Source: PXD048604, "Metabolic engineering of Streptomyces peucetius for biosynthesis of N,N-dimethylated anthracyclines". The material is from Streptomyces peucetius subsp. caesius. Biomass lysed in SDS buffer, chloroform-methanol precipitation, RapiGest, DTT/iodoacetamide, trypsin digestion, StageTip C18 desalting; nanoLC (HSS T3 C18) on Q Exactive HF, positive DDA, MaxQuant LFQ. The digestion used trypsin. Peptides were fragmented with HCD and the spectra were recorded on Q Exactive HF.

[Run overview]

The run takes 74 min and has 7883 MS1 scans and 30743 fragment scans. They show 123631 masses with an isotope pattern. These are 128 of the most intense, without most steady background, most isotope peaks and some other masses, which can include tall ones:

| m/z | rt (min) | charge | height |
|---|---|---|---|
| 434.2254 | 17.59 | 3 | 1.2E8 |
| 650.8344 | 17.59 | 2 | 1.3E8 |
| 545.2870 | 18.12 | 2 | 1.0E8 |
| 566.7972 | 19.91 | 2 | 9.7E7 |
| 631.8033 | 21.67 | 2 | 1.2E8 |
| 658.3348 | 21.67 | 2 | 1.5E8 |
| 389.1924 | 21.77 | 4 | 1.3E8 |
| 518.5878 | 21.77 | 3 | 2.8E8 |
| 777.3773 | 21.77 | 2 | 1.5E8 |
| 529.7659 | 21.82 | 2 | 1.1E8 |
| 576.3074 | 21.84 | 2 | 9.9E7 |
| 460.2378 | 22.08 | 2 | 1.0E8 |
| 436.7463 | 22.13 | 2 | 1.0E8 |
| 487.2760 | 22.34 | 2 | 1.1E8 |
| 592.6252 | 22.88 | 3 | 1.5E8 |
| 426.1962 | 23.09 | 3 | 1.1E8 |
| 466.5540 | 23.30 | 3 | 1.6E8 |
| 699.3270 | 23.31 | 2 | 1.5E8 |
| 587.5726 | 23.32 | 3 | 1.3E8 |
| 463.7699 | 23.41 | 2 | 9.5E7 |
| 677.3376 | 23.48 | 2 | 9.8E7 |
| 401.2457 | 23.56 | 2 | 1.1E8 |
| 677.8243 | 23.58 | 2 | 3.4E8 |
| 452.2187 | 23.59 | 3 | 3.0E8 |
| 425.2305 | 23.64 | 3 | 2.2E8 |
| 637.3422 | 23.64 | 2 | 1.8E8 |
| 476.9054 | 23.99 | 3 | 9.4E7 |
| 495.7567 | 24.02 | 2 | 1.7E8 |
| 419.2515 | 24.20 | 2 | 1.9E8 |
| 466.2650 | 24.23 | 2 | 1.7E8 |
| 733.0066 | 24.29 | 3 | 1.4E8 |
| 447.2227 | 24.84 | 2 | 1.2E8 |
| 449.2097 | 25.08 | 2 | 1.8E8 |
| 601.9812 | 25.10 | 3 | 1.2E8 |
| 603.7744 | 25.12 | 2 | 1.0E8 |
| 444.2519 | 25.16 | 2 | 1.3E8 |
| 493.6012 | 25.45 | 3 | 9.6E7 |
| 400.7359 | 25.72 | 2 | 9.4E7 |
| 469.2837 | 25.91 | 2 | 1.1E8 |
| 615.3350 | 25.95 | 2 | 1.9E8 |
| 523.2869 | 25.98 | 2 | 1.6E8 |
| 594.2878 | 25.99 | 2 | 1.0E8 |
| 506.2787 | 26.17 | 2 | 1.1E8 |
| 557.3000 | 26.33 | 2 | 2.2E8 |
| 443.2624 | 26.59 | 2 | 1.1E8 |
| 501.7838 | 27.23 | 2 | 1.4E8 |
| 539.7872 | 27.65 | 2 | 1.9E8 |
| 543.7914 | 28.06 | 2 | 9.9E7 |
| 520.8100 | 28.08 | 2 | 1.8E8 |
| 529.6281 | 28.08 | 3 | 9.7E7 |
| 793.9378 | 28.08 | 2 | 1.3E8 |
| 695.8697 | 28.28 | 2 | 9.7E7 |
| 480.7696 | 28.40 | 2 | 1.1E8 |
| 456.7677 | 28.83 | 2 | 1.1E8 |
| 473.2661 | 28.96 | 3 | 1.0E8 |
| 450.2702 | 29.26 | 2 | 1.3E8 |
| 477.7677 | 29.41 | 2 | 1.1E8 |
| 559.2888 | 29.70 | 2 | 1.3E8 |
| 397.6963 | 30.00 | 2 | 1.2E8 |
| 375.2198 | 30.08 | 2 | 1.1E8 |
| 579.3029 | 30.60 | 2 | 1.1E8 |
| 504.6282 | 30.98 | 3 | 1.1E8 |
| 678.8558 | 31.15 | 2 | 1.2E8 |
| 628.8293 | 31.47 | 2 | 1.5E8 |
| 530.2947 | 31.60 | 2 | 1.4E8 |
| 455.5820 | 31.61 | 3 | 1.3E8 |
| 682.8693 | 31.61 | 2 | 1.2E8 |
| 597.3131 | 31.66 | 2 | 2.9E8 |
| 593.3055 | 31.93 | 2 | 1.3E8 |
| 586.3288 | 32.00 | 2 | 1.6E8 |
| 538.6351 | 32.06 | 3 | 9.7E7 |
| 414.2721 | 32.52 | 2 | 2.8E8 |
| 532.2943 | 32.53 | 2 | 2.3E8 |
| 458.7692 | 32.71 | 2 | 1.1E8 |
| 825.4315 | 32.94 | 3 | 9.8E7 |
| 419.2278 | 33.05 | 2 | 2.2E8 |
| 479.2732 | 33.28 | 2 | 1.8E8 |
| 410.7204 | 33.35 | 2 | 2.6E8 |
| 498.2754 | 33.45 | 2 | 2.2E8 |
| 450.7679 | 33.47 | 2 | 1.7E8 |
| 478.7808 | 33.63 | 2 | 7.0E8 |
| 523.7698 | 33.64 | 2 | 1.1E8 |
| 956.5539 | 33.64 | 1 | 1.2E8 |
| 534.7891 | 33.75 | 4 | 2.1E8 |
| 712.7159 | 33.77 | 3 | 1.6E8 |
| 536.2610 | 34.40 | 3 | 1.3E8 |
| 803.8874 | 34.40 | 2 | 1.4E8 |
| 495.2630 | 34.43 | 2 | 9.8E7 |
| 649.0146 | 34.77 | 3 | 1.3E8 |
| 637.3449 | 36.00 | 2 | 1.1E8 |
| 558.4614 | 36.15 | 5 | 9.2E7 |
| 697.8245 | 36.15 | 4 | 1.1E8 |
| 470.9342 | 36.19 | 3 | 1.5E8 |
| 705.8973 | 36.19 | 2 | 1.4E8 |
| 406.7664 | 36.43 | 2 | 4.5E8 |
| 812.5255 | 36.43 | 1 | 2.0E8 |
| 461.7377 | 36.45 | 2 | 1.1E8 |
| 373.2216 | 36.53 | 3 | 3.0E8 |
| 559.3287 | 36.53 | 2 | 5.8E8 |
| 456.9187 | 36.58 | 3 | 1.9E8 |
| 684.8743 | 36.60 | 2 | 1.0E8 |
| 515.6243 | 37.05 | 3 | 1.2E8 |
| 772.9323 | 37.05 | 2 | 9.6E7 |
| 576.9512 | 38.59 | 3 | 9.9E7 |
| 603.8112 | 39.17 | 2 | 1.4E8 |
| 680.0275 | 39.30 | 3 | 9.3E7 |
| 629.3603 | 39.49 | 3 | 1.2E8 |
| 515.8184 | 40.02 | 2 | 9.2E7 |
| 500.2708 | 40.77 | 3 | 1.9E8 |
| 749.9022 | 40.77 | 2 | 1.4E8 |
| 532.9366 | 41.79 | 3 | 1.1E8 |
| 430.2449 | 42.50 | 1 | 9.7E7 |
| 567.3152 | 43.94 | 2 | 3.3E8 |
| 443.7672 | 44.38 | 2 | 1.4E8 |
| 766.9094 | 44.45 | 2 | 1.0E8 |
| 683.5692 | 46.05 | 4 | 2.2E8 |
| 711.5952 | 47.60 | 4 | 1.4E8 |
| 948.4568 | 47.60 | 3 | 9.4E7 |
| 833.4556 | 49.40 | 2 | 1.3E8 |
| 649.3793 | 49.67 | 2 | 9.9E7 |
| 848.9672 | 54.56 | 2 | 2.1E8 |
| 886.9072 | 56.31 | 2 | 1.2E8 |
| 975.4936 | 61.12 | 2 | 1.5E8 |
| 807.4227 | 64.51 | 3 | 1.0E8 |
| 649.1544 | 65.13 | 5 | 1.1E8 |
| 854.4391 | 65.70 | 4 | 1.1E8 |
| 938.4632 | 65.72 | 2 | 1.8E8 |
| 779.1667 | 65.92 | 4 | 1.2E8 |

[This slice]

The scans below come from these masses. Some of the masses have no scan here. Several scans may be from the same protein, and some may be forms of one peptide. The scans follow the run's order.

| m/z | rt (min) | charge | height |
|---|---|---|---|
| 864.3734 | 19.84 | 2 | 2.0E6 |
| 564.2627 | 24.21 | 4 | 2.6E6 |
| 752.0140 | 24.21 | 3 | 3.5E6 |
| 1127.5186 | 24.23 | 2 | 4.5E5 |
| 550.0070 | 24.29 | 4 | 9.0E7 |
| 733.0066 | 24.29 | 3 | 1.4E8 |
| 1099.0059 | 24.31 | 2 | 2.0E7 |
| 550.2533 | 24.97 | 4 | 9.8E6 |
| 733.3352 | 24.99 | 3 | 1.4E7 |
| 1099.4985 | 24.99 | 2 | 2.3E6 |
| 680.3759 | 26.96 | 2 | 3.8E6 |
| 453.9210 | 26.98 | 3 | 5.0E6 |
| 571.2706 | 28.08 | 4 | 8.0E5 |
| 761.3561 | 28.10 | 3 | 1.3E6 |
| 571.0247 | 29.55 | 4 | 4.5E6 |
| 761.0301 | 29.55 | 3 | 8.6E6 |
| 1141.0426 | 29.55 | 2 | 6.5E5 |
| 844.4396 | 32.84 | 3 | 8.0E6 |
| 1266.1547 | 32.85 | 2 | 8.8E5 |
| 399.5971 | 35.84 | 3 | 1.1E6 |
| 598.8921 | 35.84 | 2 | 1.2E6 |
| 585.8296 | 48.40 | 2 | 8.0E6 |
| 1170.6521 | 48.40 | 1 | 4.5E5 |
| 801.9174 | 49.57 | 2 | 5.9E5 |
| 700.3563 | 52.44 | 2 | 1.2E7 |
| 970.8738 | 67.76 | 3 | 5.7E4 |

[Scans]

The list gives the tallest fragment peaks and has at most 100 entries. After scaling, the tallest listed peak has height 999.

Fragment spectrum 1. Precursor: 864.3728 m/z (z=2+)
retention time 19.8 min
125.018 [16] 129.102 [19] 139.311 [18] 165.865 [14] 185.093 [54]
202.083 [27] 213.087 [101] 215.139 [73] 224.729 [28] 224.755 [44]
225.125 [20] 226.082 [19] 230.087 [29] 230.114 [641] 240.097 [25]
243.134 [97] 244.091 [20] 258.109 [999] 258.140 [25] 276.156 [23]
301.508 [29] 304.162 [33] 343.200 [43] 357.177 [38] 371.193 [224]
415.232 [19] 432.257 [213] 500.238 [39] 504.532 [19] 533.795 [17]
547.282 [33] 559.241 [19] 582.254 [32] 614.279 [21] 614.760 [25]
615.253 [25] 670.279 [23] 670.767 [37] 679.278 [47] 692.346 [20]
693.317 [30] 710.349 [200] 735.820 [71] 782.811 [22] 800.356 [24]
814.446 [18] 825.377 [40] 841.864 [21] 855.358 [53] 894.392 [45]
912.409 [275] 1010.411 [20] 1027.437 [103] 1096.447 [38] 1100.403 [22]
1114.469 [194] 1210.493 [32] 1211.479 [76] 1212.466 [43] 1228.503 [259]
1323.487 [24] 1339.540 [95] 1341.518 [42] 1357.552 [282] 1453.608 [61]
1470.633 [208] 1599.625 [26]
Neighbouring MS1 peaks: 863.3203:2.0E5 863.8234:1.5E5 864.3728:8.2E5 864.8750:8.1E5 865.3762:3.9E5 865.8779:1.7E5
Best match: [+57.0215]-AEIENSDSDYDREK (more likely than not, 65%)
Protein: Chaperonin GroEL (groL, A0ABY6I7C9), if the peptide is right
Annotated peaks:
129.102 → y1-H2O
202.083 → internal-NS
215.139 → internal-EI-CO
225.125 → internal-EI-H2O
230.114 → a2
240.097 → b2-H2O
243.134 → internal-EI
258.109 → b2
276.156 → y2
343.200 → a3
357.177 → internal-IEN
371.193 → b3
415.232 → y3-NH3
432.257 → y3
500.238 → b4
547.282 → y4
614.279 → b5
614.760 → y10++
670.279 → y11-H2O++
670.767 → y11-NH3++
679.278 → y11++
693.317 → y5-NH3
710.349 → y5
735.820 → y12++
782.811 → b13-NH3++
825.377 → y6
855.358 → p-H2O++
894.392 → y7-H2O
912.409 → y7
1010.411 → y8-NH3
1027.437 → y8
1096.447 → y9-H2O
1114.469 → y9
1210.493 → y10-H2O
1211.479 → y10-NH3
1228.503 → y10
1339.540 → y11-H2O
1357.552 → y11
1453.608 → y12-NH3
1470.633 → y12

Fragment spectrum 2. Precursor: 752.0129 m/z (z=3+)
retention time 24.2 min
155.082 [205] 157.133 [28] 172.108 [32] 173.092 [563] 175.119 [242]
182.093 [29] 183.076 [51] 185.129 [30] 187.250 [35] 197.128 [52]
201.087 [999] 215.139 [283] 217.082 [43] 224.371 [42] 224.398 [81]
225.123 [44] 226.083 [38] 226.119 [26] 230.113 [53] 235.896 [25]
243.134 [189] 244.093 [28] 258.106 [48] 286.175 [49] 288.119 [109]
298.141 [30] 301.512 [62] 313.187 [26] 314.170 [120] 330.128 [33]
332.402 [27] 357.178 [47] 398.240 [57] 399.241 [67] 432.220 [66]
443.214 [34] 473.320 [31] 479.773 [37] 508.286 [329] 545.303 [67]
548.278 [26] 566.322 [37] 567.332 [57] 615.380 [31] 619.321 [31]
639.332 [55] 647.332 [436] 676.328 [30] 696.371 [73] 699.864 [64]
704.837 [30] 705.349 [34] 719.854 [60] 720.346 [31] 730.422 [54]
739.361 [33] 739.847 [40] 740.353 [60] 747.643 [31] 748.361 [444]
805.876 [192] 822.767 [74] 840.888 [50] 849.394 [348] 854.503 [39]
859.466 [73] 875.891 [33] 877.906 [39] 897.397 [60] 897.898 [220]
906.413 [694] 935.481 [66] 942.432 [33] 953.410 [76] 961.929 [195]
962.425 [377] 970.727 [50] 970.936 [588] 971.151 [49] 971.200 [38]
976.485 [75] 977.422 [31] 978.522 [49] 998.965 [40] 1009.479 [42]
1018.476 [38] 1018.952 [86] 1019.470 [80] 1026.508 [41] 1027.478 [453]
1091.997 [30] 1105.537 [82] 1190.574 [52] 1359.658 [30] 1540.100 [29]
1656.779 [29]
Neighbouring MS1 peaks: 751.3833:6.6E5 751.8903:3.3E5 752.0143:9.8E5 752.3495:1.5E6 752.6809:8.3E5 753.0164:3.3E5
Best match: AEIENSDSDYDREK[+57.0215]LQER (highly likely, 90%)
Protein: Chaperonin GroEL (groL, A0ABY6I7C9)
Annotated peaks:
173.092 → a2
175.119 → y1
183.076 → b2-H2O
201.087 → b2
215.139 → internal-EI-CO
225.123 → internal-EI-H2O
226.083 → internal-EN-H2O
243.134 → internal-EI
244.093 → internal-EN
286.175 → a3
314.170 → b3
357.178 → internal-IEN
432.220 → y3
443.214 → b4
508.286 → y7++
545.303 → y4
647.332 → y9++
730.422 → y5
739.361 → y11-H2O++
739.847 → y11-NH3++
740.353 → y11-NH3++ M+1
748.361 → y11++
805.876 → y12++
849.394 → y13++
859.466 → y6
897.898 → y14-NH3++
906.413 → y14++
961.929 → y15-H2O++
962.425 → y15-NH3++
970.936 → y15++
1018.476 → y16-H2O++
1027.478 → y16++
1091.997 → y17++

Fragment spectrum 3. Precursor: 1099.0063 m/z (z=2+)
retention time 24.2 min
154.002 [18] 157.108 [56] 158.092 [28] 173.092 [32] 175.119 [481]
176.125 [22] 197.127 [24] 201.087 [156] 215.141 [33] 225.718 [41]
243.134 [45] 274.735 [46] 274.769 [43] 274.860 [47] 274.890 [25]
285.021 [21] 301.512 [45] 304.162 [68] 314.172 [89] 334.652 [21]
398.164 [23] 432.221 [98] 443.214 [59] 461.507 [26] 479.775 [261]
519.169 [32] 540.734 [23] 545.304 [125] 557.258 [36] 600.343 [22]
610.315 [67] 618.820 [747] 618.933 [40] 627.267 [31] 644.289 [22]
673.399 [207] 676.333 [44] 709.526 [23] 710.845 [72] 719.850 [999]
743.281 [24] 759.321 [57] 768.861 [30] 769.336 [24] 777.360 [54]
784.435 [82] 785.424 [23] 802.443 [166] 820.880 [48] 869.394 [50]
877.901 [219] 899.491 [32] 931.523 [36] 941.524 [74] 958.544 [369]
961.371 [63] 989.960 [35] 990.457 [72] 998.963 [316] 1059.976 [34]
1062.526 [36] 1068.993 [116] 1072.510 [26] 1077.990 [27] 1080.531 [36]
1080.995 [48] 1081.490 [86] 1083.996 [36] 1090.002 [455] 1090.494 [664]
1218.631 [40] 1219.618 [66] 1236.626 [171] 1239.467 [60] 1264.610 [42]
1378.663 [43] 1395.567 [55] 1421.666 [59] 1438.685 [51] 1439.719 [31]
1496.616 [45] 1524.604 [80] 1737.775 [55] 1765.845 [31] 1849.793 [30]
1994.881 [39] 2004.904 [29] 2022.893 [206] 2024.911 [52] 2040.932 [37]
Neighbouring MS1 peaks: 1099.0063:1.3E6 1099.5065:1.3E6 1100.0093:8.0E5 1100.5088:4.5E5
Against scan 2, the neutral mass is about 57.02 Da lighter. The peaks in common include scan 2's b2, b3, b4, y1, y3 and y4. Shifted by that mass, divided by the ion's charge: that scan's y5 to 673.399, y6 to 802.443, y9++ to 618.820, y11++ to 719.850, y12++ to 777.360.
Best match: AEIENSDSDYDREKLQER (almost certain, 99%)
Protein: Chaperonin GroEL (groL, A0ABY6I7C9)
Annotated peaks:
157.108 → y1-H2O
158.092 → y1-NH3
173.092 → a2
175.119 → y1
201.087 → b2
215.141 → internal-EI-CO
243.134 → internal-EI
304.162 → y2
314.172 → b3
432.221 → y3
443.214 → b4
545.304 → y4
557.258 → b5
618.820 → y9++
627.267 → b6-NH3
644.289 → b6
673.399 → y5
676.333 → y10++
710.845 → y11-H2O++
719.850 → y11++
759.321 → b7
777.360 → y12++
784.435 → y6-H2O
802.443 → y6
820.880 → y13++
869.394 → y14-NH3++
877.901 → y14++
941.524 → y7-NH3
958.544 → y7
961.371 → b9
989.960 → y16-H2O++
990.457 → y16-NH3++
998.963 → y16++
1090.002 → p-H2O++
1090.494 → p-NH3++
1218.631 → y9-H2O
1219.618 → y9-NH3
1236.626 → y9
1239.467 → b11
1395.567 → b12
1421.666 → y11-NH3
1438.685 → y11
1496.616 → a13
1524.604 → b13
1737.775 → y14-NH3
2022.893 → b17

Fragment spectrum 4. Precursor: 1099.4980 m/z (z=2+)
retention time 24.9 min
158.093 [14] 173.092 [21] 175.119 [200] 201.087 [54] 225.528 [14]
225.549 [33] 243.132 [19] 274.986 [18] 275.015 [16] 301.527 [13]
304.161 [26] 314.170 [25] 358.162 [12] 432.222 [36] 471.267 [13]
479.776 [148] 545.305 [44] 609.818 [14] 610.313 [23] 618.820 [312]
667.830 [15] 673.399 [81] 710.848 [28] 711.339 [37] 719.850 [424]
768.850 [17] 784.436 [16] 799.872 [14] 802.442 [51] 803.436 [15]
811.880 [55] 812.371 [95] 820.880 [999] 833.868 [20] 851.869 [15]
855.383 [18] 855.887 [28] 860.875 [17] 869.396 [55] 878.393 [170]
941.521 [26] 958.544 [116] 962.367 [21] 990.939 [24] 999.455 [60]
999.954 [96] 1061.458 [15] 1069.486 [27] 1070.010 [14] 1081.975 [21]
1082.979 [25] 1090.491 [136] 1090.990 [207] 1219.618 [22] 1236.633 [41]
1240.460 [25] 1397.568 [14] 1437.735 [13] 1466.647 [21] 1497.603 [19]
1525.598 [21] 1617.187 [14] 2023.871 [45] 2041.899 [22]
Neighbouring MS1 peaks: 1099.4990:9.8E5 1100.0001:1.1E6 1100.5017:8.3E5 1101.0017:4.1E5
Relative to scan 3, this peptide measures about 0.98 Da heavier. Recurring here: that scan's y4, y5, y6, y7, y9, y9++, y11++ and y13++. Moved by the same mass, divided by the ion's charge: that scan's b9 to 962.367, b11 to 1240.460, b13 to 1525.598, b17 to 2023.871, y14++ to 878.393.
Best match: AEIEN[+0.9840]SDSDYDREKLQER (almost certain, 99%)
Protein: Chaperonin GroEL (groL, A0ABY6I7C9)
Annotated peaks:
158.093 → y1-NH3
173.092 → a2
175.119 → y1
201.087 → b2
243.132 → internal-EI
304.161 → y2
314.170 → b3
358.162 → internal-IEN[+0.9840]
432.222 → y3
545.305 → y4
609.818 → y9-H2O++
610.313 → y9-NH3++
618.820 → y9++
673.399 → y5
710.848 → y11-H2O++
711.339 → y11-NH3++
719.850 → y11++
768.850 → y12-NH3++
784.436 → y6-H2O
802.442 → y6
811.880 → y13-H2O++
812.371 → y13-NH3++
820.880 → y13++
869.396 → y14-H2O++
878.393 → y14++
941.521 → y7-NH3
958.544 → y7
962.367 → b9
990.939 → y16-NH3++
999.455 → y16++
999.954 → y16++ M+1
1090.491 → p-H2O++
1090.990 → p-NH3++
1219.618 → y9-NH3
1236.633 → y9
1240.460 → b11
1497.603 → a13
1525.598 → b13
2023.871 → b17

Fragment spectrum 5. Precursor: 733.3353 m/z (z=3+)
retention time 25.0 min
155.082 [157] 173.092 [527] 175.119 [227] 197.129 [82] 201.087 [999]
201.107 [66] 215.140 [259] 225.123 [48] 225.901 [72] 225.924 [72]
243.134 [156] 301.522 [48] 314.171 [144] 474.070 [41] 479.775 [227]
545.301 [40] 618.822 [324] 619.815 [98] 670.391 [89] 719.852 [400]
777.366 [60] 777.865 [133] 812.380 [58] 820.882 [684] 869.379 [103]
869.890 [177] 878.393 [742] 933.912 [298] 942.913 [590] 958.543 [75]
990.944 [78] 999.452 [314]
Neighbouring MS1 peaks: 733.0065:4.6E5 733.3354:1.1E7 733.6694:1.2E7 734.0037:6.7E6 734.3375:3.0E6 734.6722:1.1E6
The same neutral mass as scan 4, at another charge and at about the same time. Shared peaks include scan 4's y1, y4, y7, y9++, y11++, y13++, y14++ and y16++.
Best match: AEIEN[+0.9840]SDSDYDREKLQER (almost certain, 99%)
Protein: Chaperonin GroEL (groL, A0ABY6I7C9)
Annotated peaks:
173.092 → a2
175.119 → y1
201.087 → b2
215.140 → internal-EI-CO
225.123 → internal-EI-H2O
243.134 → internal-EI
314.171 → b3
479.775 → y7++
545.301 → y4
618.822 → y9++
719.852 → y11++
777.366 → y12++
820.882 → y13++
869.379 → y14-H2O++
878.393 → y14++
933.912 → y15-H2O++
942.913 → y15++
958.543 → y7
990.944 → y16-NH3++
999.452 → y16++

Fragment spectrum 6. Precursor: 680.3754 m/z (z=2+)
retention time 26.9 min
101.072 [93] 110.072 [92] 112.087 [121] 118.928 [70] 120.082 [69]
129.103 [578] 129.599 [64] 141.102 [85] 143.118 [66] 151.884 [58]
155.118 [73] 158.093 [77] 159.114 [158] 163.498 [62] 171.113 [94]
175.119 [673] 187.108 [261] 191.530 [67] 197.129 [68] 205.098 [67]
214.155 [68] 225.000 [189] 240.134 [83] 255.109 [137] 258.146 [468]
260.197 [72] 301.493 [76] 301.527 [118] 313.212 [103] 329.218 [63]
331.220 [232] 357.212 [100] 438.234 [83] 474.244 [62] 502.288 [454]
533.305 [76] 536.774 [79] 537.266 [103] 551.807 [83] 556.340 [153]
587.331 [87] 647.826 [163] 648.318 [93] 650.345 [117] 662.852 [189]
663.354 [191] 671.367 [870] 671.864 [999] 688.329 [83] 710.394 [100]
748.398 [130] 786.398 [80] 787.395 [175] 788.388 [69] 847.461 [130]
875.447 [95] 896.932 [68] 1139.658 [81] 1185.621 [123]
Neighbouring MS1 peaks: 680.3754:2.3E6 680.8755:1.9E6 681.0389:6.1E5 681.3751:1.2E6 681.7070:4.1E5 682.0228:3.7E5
Best match: SVAVKAPGFGDRR (highly likely, 90%)
Protein: Chaperonin GroEL (groL, A0ABY6I7C9)
Annotated peaks:
112.087 → Imm-R-NH3
120.082 → Imm-F
143.118 → internal-VA-CO
158.093 → y1-NH3
159.114 → a2
171.113 → internal-VA
175.119 → y1
187.108 → b2
205.098 → internal-GF
240.134 → b3-H2O
258.146 → b3
313.212 → y2-H2O
329.218 → a4
331.220 → y2
357.212 → b4
438.234 → y8++
551.807 → y10++
556.340 → b6
587.331 → y11++
650.345 → y5
671.367 → p-H2O++
671.864 → p-NH3++
786.398 → y7-H2O
787.395 → y7-NH3
875.447 → y8
1185.621 → b12

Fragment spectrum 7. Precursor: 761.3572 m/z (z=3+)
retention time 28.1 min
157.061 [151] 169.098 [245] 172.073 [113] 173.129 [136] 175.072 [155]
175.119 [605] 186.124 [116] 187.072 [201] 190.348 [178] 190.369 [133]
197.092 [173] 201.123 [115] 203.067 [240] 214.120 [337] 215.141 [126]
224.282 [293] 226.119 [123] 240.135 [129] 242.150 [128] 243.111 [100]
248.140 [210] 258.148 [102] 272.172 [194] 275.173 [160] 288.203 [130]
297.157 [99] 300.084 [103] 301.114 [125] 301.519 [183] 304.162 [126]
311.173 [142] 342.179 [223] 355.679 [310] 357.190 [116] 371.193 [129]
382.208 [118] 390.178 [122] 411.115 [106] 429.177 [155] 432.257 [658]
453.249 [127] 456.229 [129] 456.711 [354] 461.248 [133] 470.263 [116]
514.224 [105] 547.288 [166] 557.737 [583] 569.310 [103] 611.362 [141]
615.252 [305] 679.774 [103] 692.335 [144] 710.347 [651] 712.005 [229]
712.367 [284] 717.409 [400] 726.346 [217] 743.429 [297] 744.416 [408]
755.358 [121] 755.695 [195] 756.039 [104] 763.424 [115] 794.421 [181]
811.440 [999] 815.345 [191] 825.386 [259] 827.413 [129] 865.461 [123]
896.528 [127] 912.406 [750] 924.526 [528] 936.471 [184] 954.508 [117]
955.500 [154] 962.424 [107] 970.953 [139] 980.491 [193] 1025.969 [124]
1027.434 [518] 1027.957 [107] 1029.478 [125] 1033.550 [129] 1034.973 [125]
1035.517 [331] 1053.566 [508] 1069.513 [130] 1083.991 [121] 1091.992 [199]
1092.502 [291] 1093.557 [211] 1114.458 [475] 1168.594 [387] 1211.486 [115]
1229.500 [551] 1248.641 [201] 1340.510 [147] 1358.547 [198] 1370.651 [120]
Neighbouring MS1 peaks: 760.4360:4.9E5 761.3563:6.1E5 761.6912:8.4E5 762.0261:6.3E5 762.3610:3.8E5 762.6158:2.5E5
Best match: VNQIRAEIEN[+0.9840]SDSDYDREK (almost certain, 99%)
Protein: Chaperonin GroEL (groL, A0ABY6I7C9)
Annotated peaks:
175.072 → internal-N[+0.9840]S-CO
186.124 → a2
197.092 → b2-NH3
203.067 → internal-N[+0.9840]S
214.120 → b2
242.150 → internal-QI
243.111 → internal-NQ
258.148 → y2-H2O
342.179 → b3
355.679 → y5++
357.190 → internal-RAE
432.257 → y3
456.711 → y7++
514.224 → y8++
547.288 → y4
557.737 → y9++
611.362 → b5
615.252 → y10++
679.774 → y11++
692.335 → y5-H2O
710.347 → y5
755.358 → p-H2O+++
755.695 → p-NH3+++
794.421 → b7-NH3
811.440 → b7
825.386 → y6
896.528 → a8
912.406 → y7
924.526 → b8
962.424 → y16-NH3++
970.953 → y16++
1025.969 → y17-H2O++
1027.434 → y8
1034.973 → y17++
1053.566 → b9
1091.992 → y18++
1092.502 → y18++ M+1
1114.458 → y9
1168.594 → b10
1211.486 → y10-H2O
1229.500 → y10
1340.510 → y11-H2O
1358.547 → y11
1370.651 → b12

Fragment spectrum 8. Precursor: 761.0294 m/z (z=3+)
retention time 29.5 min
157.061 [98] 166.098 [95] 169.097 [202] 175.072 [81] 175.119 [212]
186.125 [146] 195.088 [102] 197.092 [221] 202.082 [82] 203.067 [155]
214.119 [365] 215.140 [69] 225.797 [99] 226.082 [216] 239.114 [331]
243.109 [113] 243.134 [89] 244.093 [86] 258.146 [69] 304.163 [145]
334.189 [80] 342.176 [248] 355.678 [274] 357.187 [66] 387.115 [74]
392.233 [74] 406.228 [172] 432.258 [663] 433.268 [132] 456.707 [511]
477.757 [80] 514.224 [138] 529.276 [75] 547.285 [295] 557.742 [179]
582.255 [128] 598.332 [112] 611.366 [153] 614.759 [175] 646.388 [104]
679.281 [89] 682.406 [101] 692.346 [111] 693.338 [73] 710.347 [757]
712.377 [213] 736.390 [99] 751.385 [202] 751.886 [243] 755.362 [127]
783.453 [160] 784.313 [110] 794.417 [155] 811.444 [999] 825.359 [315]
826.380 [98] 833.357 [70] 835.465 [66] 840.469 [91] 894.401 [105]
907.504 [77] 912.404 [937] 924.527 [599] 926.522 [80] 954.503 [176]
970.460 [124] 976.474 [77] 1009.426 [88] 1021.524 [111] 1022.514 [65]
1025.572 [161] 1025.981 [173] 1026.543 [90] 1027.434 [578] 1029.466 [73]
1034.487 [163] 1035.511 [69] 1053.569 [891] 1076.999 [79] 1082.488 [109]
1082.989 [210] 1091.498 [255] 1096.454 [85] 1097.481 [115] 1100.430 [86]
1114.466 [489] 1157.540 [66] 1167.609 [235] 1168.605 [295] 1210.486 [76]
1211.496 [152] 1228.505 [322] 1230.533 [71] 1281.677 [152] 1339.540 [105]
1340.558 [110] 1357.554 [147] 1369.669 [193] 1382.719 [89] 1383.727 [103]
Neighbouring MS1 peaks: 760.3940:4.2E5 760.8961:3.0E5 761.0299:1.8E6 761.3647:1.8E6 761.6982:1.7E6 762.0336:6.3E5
Compared with scan 7, the neutral mass is about 0.98 Da lighter. Shared peaks include scan 7's y5, y5++, y7, y7++, y8, y8++, y9 and y9++. Moved by the same mass, divided by the ion's charge: that scan's b10 to 1167.609, b12 to 1369.669, y10 to 1228.505, y10++ to 614.759, y11 to 1357.554.
Best match: VNQIRAEIENSDSDYDREK (almost certain, 99%)
Protein: Chaperonin GroEL (groL, A0ABY6I7C9)
Annotated peaks:
175.072 → internal-SD-CO
186.125 → a2
197.092 → b2-NH3
202.082 → internal-NS
203.067 → internal-SD
214.119 → b2
215.140 → internal-EI-CO
226.082 → internal-EN-H2O
243.109 → internal-NQ
243.134 → internal-EI
244.093 → internal-EN
258.146 → y2-H2O
342.176 → b3
355.678 → y5++
357.187 → internal-RAE
406.228 → b7++
432.258 → y3
456.707 → y7++
514.224 → y8++
529.276 → y4-H2O
547.285 → y4
557.742 → y9++
611.366 → b5
614.759 → y10++
679.281 → y11++
682.406 → b6
692.346 → y5-H2O
710.347 → y5
755.362 → p-NH3+++
783.453 → a7
794.417 → b7-NH3
811.444 → b7
894.401 → y7-H2O
907.504 → b8-NH3
912.404 → y7
924.527 → b8
970.460 → y16++
1009.426 → y8-H2O
1025.572 → a9
1025.981 → y17-NH3++
1027.434 → y8
1034.487 → y17++
1053.569 → b9
1082.488 → y18-H2O++
1082.989 → y18-NH3++
1091.498 → y18++
1096.454 → y9-H2O
1114.466 → y9
1167.609 → b10
1168.605 → b10 M+1
1210.486 → y10-H2O
1211.496 → y10-NH3
1228.505 → y10
1339.540 → y11-H2O
1357.554 → y11
1369.669 → b12

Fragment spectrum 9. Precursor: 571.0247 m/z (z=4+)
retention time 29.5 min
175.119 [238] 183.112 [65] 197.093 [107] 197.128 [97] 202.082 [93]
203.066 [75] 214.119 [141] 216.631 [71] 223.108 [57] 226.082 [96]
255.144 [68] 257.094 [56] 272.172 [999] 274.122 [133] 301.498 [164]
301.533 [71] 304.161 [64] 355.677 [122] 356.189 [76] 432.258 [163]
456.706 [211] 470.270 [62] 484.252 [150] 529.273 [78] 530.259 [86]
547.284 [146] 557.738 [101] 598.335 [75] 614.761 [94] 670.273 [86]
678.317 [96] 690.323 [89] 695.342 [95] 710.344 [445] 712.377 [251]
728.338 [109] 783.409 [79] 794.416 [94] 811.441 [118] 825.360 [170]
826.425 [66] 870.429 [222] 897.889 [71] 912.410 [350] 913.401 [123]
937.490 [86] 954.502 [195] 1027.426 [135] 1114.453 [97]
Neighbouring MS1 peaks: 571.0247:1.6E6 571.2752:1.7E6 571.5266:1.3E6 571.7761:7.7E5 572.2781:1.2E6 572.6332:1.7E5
Same neutral mass as scan 8, in a different charge state and at about the same time. Shared peaks include that scan's y5, y5++, y7, y7++, y8, y9, y9++ and y10++.
Best match: VNQIRAEIENSDSDYDREK (almost certain, 99%)
Protein: Chaperonin GroEL (groL, A0ABY6I7C9)
Annotated peaks:
197.093 → b2-NH3
202.082 → internal-NS
203.066 → internal-SD
214.119 → b2
216.631 → y3++
355.677 → y5++
432.258 → y3
456.706 → y7++
470.270 → internal-IRAE
529.273 → y4-H2O
530.259 → y4-NH3
547.284 → y4
557.738 → y9++
614.761 → y10++
670.273 → y11-H2O++
710.344 → y5
794.416 → b7-NH3
811.441 → b7
825.360 → y6
912.410 → y7
1027.426 → y8
1114.453 → y9

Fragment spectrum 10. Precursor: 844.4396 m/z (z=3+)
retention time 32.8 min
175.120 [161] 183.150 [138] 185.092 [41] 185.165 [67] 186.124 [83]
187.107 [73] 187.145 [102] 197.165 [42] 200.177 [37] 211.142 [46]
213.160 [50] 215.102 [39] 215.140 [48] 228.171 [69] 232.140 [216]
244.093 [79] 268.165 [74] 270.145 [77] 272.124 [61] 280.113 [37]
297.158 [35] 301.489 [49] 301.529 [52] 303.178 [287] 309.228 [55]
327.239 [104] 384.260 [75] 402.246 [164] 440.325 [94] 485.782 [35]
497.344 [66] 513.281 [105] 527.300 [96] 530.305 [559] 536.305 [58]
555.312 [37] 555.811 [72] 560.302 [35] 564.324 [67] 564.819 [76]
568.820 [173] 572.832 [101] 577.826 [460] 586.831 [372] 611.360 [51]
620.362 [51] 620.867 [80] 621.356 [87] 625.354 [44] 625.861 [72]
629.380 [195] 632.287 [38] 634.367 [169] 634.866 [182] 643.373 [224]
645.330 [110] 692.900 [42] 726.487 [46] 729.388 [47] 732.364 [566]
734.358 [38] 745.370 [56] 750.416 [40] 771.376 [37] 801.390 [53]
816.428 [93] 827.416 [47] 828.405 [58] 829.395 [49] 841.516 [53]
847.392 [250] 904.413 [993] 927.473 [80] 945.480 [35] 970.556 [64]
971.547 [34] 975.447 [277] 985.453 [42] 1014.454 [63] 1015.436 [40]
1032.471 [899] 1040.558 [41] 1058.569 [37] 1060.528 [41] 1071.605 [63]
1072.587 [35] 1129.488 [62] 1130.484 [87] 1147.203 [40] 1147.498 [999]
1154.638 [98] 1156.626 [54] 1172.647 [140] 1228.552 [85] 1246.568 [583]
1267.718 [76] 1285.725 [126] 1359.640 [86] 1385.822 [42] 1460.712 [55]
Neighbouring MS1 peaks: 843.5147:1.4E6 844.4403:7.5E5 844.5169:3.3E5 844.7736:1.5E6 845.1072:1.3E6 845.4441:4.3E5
Best match: KVVITKDETTIVDGAGDSDQVQGR (more likely than not, 75%); or KVVITKDETTIVGDAGDSDQVQGR (less likely, 10%)
The peaks leave doubt about the order of one residue pair.
Protein: Chaperonin GroEL (groL, A0ABY6I7C9), if the peptide is right
Annotated peaks, assuming the first:
175.120 → y1
200.177 → a2
211.142 → b2-NH3
228.171 → b2
232.140 → y2
244.093 → internal-DGA
272.124 → internal-VDG
309.228 → b3-H2O
327.239 → b3
440.325 → b4
750.416 → b14++
771.376 → y7-H2O
904.413 → y8
1014.454 → y10-H2O
1015.436 → y10-NH3
1032.471 → y10

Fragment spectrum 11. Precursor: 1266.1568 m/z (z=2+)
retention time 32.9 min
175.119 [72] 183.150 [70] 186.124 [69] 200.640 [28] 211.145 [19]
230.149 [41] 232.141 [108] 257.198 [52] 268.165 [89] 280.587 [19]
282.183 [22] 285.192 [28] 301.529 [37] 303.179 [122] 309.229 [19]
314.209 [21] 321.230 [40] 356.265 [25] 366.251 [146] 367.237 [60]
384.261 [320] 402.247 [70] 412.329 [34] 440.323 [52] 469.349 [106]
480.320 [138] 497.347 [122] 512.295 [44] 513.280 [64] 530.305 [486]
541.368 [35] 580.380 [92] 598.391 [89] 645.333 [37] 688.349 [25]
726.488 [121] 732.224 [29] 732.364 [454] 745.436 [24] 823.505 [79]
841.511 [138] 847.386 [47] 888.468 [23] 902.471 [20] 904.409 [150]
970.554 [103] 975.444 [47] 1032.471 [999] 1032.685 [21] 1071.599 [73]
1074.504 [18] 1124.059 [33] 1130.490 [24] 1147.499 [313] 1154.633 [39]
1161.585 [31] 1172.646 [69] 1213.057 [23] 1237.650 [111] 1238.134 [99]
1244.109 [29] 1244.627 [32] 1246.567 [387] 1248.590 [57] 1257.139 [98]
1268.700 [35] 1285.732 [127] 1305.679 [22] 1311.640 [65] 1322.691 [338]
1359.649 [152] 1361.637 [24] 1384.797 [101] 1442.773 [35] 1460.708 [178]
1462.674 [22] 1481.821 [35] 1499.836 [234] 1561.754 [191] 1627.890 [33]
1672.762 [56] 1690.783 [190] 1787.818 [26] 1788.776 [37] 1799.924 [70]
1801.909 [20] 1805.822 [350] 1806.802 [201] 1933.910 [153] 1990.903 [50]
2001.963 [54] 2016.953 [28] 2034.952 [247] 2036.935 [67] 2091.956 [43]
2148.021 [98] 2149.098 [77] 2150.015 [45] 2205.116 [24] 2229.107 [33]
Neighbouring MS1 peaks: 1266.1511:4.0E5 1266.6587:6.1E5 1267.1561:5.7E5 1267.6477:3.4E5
Best match: KVVITKDETTIVGDAGDSDQVQGR (more likely than not, 70%)
Annotated peaks:
175.119 → y1
211.145 → b2-NH3
232.141 → y2
309.229 → b3-H2O
314.209 → internal-VIT
412.329 → a4
440.323 → b4
541.368 → b5
904.409 → y8
1032.471 → y10
1130.490 → y11-NH3
1147.499 → y11
1257.139 → p-H2O++
1384.797 → b13
1481.821 → b14-H2O
1499.836 → b14
1627.890 → b16
1990.903 → y19
2091.956 → y20

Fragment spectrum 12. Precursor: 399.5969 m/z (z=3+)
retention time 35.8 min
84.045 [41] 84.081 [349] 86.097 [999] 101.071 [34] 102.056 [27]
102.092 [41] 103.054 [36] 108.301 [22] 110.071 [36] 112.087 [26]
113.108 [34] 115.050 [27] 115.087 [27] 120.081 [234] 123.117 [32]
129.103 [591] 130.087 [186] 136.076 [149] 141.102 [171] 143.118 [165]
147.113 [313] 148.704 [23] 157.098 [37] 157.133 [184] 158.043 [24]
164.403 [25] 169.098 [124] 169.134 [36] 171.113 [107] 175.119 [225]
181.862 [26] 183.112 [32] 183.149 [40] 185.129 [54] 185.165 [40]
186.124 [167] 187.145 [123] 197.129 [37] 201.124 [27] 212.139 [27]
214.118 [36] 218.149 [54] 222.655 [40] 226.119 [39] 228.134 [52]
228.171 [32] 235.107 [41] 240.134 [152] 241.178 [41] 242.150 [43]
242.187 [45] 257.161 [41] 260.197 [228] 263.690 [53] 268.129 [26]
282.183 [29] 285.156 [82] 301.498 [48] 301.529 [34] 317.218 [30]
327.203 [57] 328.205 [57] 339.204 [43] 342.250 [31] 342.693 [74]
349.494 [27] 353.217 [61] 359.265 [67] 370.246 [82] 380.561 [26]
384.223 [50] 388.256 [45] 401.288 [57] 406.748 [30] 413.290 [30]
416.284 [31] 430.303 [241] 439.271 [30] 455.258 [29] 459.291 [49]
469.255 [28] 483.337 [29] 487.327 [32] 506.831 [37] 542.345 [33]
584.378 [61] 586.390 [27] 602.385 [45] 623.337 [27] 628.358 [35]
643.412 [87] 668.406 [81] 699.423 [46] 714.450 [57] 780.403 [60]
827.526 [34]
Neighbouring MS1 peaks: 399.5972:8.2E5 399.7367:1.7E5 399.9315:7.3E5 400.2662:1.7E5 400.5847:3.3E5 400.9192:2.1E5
Best match: [+57.0215]-LAKLAGGVAVIK (about even, 45%); or LAK[+57.0215]LAGGVAVIK (about even, 40%)
The peaks do not settle the modification site.
Protein: Chaperonin GroEL (groL, A0ABY6I7C9)
Annotated peaks, assuming the first:
84.081 → Imm-K-NH3
86.097 → Imm-L/I
129.103 → y1-H2O
130.087 → y1-NH3
143.118 → a1
147.113 → y1
171.113 → b1
214.118 → internal-GGV
228.134 → internal-GVA
242.150 → b2
242.187 → y2-H2O
260.197 → y2
285.156 → internal-AGGV
327.203 → internal-GVAV
342.250 → a3
353.217 → b3-NH3
359.265 → y3
370.246 → b3
430.303 → y4
586.390 → y6
643.412 → y7
668.406 → b7
714.450 → y8
827.526 → y9

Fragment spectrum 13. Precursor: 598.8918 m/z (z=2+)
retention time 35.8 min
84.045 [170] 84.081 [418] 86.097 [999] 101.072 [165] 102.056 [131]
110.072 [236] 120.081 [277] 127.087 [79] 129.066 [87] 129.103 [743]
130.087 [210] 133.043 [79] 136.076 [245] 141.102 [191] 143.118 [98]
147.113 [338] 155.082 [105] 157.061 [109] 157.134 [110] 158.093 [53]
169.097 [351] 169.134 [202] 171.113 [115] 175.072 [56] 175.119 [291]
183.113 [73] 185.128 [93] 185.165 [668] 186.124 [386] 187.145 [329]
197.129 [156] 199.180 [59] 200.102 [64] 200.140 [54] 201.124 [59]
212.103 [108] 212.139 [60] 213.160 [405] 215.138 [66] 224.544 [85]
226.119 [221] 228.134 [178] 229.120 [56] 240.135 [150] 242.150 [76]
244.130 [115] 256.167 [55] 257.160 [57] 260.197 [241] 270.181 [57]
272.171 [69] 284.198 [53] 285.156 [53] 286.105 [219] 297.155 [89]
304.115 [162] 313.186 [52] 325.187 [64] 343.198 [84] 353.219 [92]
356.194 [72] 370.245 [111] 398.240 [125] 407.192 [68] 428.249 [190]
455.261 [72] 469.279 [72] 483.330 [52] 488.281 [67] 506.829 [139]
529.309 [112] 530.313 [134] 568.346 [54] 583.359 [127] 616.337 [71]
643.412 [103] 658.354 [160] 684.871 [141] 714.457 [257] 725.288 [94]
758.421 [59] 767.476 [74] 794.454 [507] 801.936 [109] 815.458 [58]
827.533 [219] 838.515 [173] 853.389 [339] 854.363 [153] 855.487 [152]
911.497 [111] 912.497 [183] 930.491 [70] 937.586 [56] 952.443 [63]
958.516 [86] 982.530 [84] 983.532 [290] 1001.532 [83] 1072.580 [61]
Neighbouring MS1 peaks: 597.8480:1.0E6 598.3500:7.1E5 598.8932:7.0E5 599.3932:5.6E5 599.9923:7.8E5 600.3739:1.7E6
Best match: LAK[+57.0215]LAGGVAVIK (more likely than not, 65%); or [+57.0215]-LAKLAGGVAVIK (less likely, 5%)
The peaks do not settle the modification site.
Protein: Chaperonin GroEL (groL, A0ABY6I7C9), if the peptide is right
Annotated peaks, assuming the first:
84.081 → Imm-K-NH3
86.097 → Imm-L/I
129.103 → y1-H2O
130.087 → y1-NH3
147.113 → y1
157.134 → a2
185.128 → b2
228.134 → internal-GVA
242.150 → internal-LAG
260.197 → y2
270.181 → internal-VAV
284.198 → internal-AVI
285.156 → internal-AGGV
353.219 → b3-NH3
370.245 → b3
483.330 → b4
506.829 → y10++
643.412 → y7
714.457 → y8
767.476 → b8
827.533 → y9
838.515 → b9
937.586 → b10

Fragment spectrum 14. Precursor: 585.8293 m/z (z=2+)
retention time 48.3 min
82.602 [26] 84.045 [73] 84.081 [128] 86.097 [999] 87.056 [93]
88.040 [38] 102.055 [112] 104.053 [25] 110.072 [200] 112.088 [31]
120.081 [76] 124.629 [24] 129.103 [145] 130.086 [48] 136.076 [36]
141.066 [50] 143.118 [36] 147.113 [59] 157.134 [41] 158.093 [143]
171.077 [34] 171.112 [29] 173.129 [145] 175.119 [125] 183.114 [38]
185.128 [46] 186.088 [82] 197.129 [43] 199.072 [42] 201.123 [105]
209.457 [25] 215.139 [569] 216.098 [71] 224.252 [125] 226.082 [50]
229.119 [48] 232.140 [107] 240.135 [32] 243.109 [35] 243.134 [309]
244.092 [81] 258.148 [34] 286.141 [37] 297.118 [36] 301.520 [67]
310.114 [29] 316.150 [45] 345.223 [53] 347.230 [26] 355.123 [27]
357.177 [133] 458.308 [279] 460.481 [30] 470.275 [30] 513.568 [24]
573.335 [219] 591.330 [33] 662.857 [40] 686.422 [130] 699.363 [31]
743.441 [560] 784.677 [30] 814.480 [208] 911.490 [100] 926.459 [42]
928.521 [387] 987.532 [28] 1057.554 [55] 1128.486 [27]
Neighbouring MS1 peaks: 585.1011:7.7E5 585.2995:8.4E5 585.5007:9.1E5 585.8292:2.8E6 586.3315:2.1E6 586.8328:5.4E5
Best match: LENAGLDLLGR (almost certain, 99%)
Protein: Chaperonin GroEL (groL, A0ABY6I7C9)
Annotated peaks:
84.045 → Imm-E-H2O
86.097 → Imm-L/I
87.056 → Imm-N
88.040 → Imm-D
102.055 → Imm-E
112.088 → Imm-R-NH3
143.118 → internal-GL-CO
158.093 → y1-NH3
171.112 → internal-GL
175.119 → y1
186.088 → internal-NA
201.123 → internal-LD-CO
215.139 → a2
216.098 → internal-EN-CO
226.082 → internal-EN-H2O
229.119 → internal-LD
232.140 → y2
243.109 → internal-NAG
243.134 → b2
244.092 → internal-EN
286.141 → internal-GLD
345.223 → y3
357.177 → b3
458.308 → y4
573.335 → y5
686.422 → y6
743.441 → y7
814.480 → y8
911.490 → y9-NH3
928.521 → y9
1057.554 → y10

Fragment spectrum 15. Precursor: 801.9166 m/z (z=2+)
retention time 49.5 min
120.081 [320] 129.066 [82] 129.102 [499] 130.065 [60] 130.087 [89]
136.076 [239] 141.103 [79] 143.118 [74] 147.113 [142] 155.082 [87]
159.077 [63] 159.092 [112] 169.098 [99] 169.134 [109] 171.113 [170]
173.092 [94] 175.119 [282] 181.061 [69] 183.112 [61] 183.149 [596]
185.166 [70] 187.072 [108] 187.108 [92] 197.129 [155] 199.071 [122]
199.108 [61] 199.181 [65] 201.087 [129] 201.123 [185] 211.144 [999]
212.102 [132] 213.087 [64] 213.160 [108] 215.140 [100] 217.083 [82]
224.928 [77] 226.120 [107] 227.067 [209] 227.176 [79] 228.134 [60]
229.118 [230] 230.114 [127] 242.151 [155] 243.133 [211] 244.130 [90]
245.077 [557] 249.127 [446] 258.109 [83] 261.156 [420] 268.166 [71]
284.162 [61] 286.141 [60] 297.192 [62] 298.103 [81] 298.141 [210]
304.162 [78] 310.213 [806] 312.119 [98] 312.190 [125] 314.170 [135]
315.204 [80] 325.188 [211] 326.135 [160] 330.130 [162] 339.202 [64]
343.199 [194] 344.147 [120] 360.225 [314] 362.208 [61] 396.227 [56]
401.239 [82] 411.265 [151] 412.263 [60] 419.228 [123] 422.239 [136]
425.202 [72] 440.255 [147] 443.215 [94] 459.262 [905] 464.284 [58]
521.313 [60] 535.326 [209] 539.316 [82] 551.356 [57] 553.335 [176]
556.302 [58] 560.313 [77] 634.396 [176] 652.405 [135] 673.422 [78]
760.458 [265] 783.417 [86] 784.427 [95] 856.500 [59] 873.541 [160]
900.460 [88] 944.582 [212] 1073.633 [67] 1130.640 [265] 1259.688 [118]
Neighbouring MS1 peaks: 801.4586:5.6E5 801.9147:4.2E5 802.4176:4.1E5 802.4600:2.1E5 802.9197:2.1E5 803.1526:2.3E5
Best match: EDVEGEALSTLVVNK (almost certain, 99%)
Protein: Chaperonin GroEL (groL, A0ABY6I7C9)
Annotated peaks:
129.102 → y1-H2O
130.087 → y1-NH3
147.113 → y1
217.083 → a2
227.067 → b2-H2O
244.130 → y2-NH3
245.077 → b2
258.109 → internal-GEA
261.156 → y2
286.141 → internal-VEG
314.170 → internal-EAL
326.135 → b3-H2O
343.199 → y3-NH3
344.147 → b3
360.225 → y3
401.239 → internal-STLV
464.284 → y9-NH3++
673.422 → y6
760.458 → y7
873.541 → y8
944.582 → y9
1130.640 → y11
1259.688 → y12

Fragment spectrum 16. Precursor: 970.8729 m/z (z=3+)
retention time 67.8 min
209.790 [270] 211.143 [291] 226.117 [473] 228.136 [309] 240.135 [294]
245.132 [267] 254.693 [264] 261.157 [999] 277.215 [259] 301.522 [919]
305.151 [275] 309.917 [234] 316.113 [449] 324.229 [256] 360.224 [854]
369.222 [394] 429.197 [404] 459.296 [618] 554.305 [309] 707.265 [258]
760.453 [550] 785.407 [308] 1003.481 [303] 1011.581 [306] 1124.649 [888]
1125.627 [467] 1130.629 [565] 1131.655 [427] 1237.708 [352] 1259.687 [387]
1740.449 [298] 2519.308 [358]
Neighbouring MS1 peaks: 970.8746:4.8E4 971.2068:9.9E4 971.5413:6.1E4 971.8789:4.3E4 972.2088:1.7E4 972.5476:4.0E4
Best match: [+57.0215]-VMQSGKPLLIIAEDVEGEALSTLVVNK (less likely, 20%); or VMQSGK[+57.0215]PLLIIAEDVEGEALSTLVVNK (less likely, 10%)
The peaks do not settle the modification site.
Protein: Chaperonin GroEL (groL, A0ABY6I7C9), if the peptide is right
Annotated peaks, assuming the first:
211.143 → internal-PL
261.157 → y2
316.113 → internal-AED
324.229 → internal-PLL
360.224 → y3
429.197 → internal-IAED
459.296 → y4
554.305 → b10-NH3++
760.453 → y7
785.407 → b7
1011.581 → b9
1124.649 → b10
1130.629 → y11
1259.687 → y12

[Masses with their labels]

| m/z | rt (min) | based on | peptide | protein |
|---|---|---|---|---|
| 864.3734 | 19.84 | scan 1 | [+57.0215]-AEIENSDSDYDREK (uncertain) | groL, if the peptide is right |
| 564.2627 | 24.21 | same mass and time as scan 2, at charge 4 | AEIENSDSDYDREK[+57.0215]LQER | groL |
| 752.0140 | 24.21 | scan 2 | AEIENSDSDYDREK[+57.0215]LQER | groL |
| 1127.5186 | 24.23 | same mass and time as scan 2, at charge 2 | AEIENSDSDYDREK[+57.0215]LQER | groL |
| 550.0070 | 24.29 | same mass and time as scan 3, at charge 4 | AEIENSDSDYDREKLQER | groL |
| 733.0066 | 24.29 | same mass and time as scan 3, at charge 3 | AEIENSDSDYDREKLQER | groL |
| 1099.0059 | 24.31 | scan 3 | AEIENSDSDYDREKLQER | groL |
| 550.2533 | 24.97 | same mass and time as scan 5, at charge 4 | AEIEN[+0.9840]SDSDYDREKLQER | groL |
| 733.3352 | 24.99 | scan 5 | AEIEN[+0.9840]SDSDYDREKLQER | groL |
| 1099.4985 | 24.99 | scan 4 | AEIEN[+0.9840]SDSDYDREKLQER | groL |
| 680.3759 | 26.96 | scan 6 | SVAVKAPGFGDRR | groL |
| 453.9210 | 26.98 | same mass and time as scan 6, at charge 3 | SVAVKAPGFGDRR | groL |
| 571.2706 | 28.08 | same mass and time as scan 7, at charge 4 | VNQIRAEIEN[+0.9840]SDSDYDREK | groL |
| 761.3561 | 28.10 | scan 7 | VNQIRAEIEN[+0.9840]SDSDYDREK | groL |
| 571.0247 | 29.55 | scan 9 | VNQIRAEIENSDSDYDREK | groL |
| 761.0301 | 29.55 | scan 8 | VNQIRAEIENSDSDYDREK | groL |
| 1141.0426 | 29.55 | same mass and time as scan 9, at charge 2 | VNQIRAEIENSDSDYDREK | groL |
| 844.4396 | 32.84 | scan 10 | KVVITKDETTIVDGAGDSDQVQGR (uncertain) | groL, if the peptide is right |
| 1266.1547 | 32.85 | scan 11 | KVVITKDETTIVGDAGDSDQVQGR (uncertain) | - |
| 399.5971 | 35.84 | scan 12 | [+57.0215]-LAKLAGGVAVIK (site uncertain) | groL |
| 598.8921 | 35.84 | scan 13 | LAK[+57.0215]LAGGVAVIK (uncertain) | groL, if the peptide is right |
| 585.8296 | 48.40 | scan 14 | LENAGLDLLGR | groL |
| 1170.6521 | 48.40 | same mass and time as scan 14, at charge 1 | LENAGLDLLGR | groL |
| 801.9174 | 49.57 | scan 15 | EDVEGEALSTLVVNK | groL |
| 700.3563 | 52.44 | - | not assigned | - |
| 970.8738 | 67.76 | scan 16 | [+57.0215]-VMQSGKPLLIIAEDVEGEALSTLVVNK (only a guess) | groL, if the peptide is right |

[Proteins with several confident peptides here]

- Scans 2, 3, 4, 5, 6, 7, 8, 9, 12, 14 and 15: 6 peptides of Chaperonin GroEL (groL, A0ABY6I7C9). These scans cover residues 250-264, 271-283, 307-317 and 344-378 of its 540 residues. Scans 1, 10, 13 and 16 may belong here too.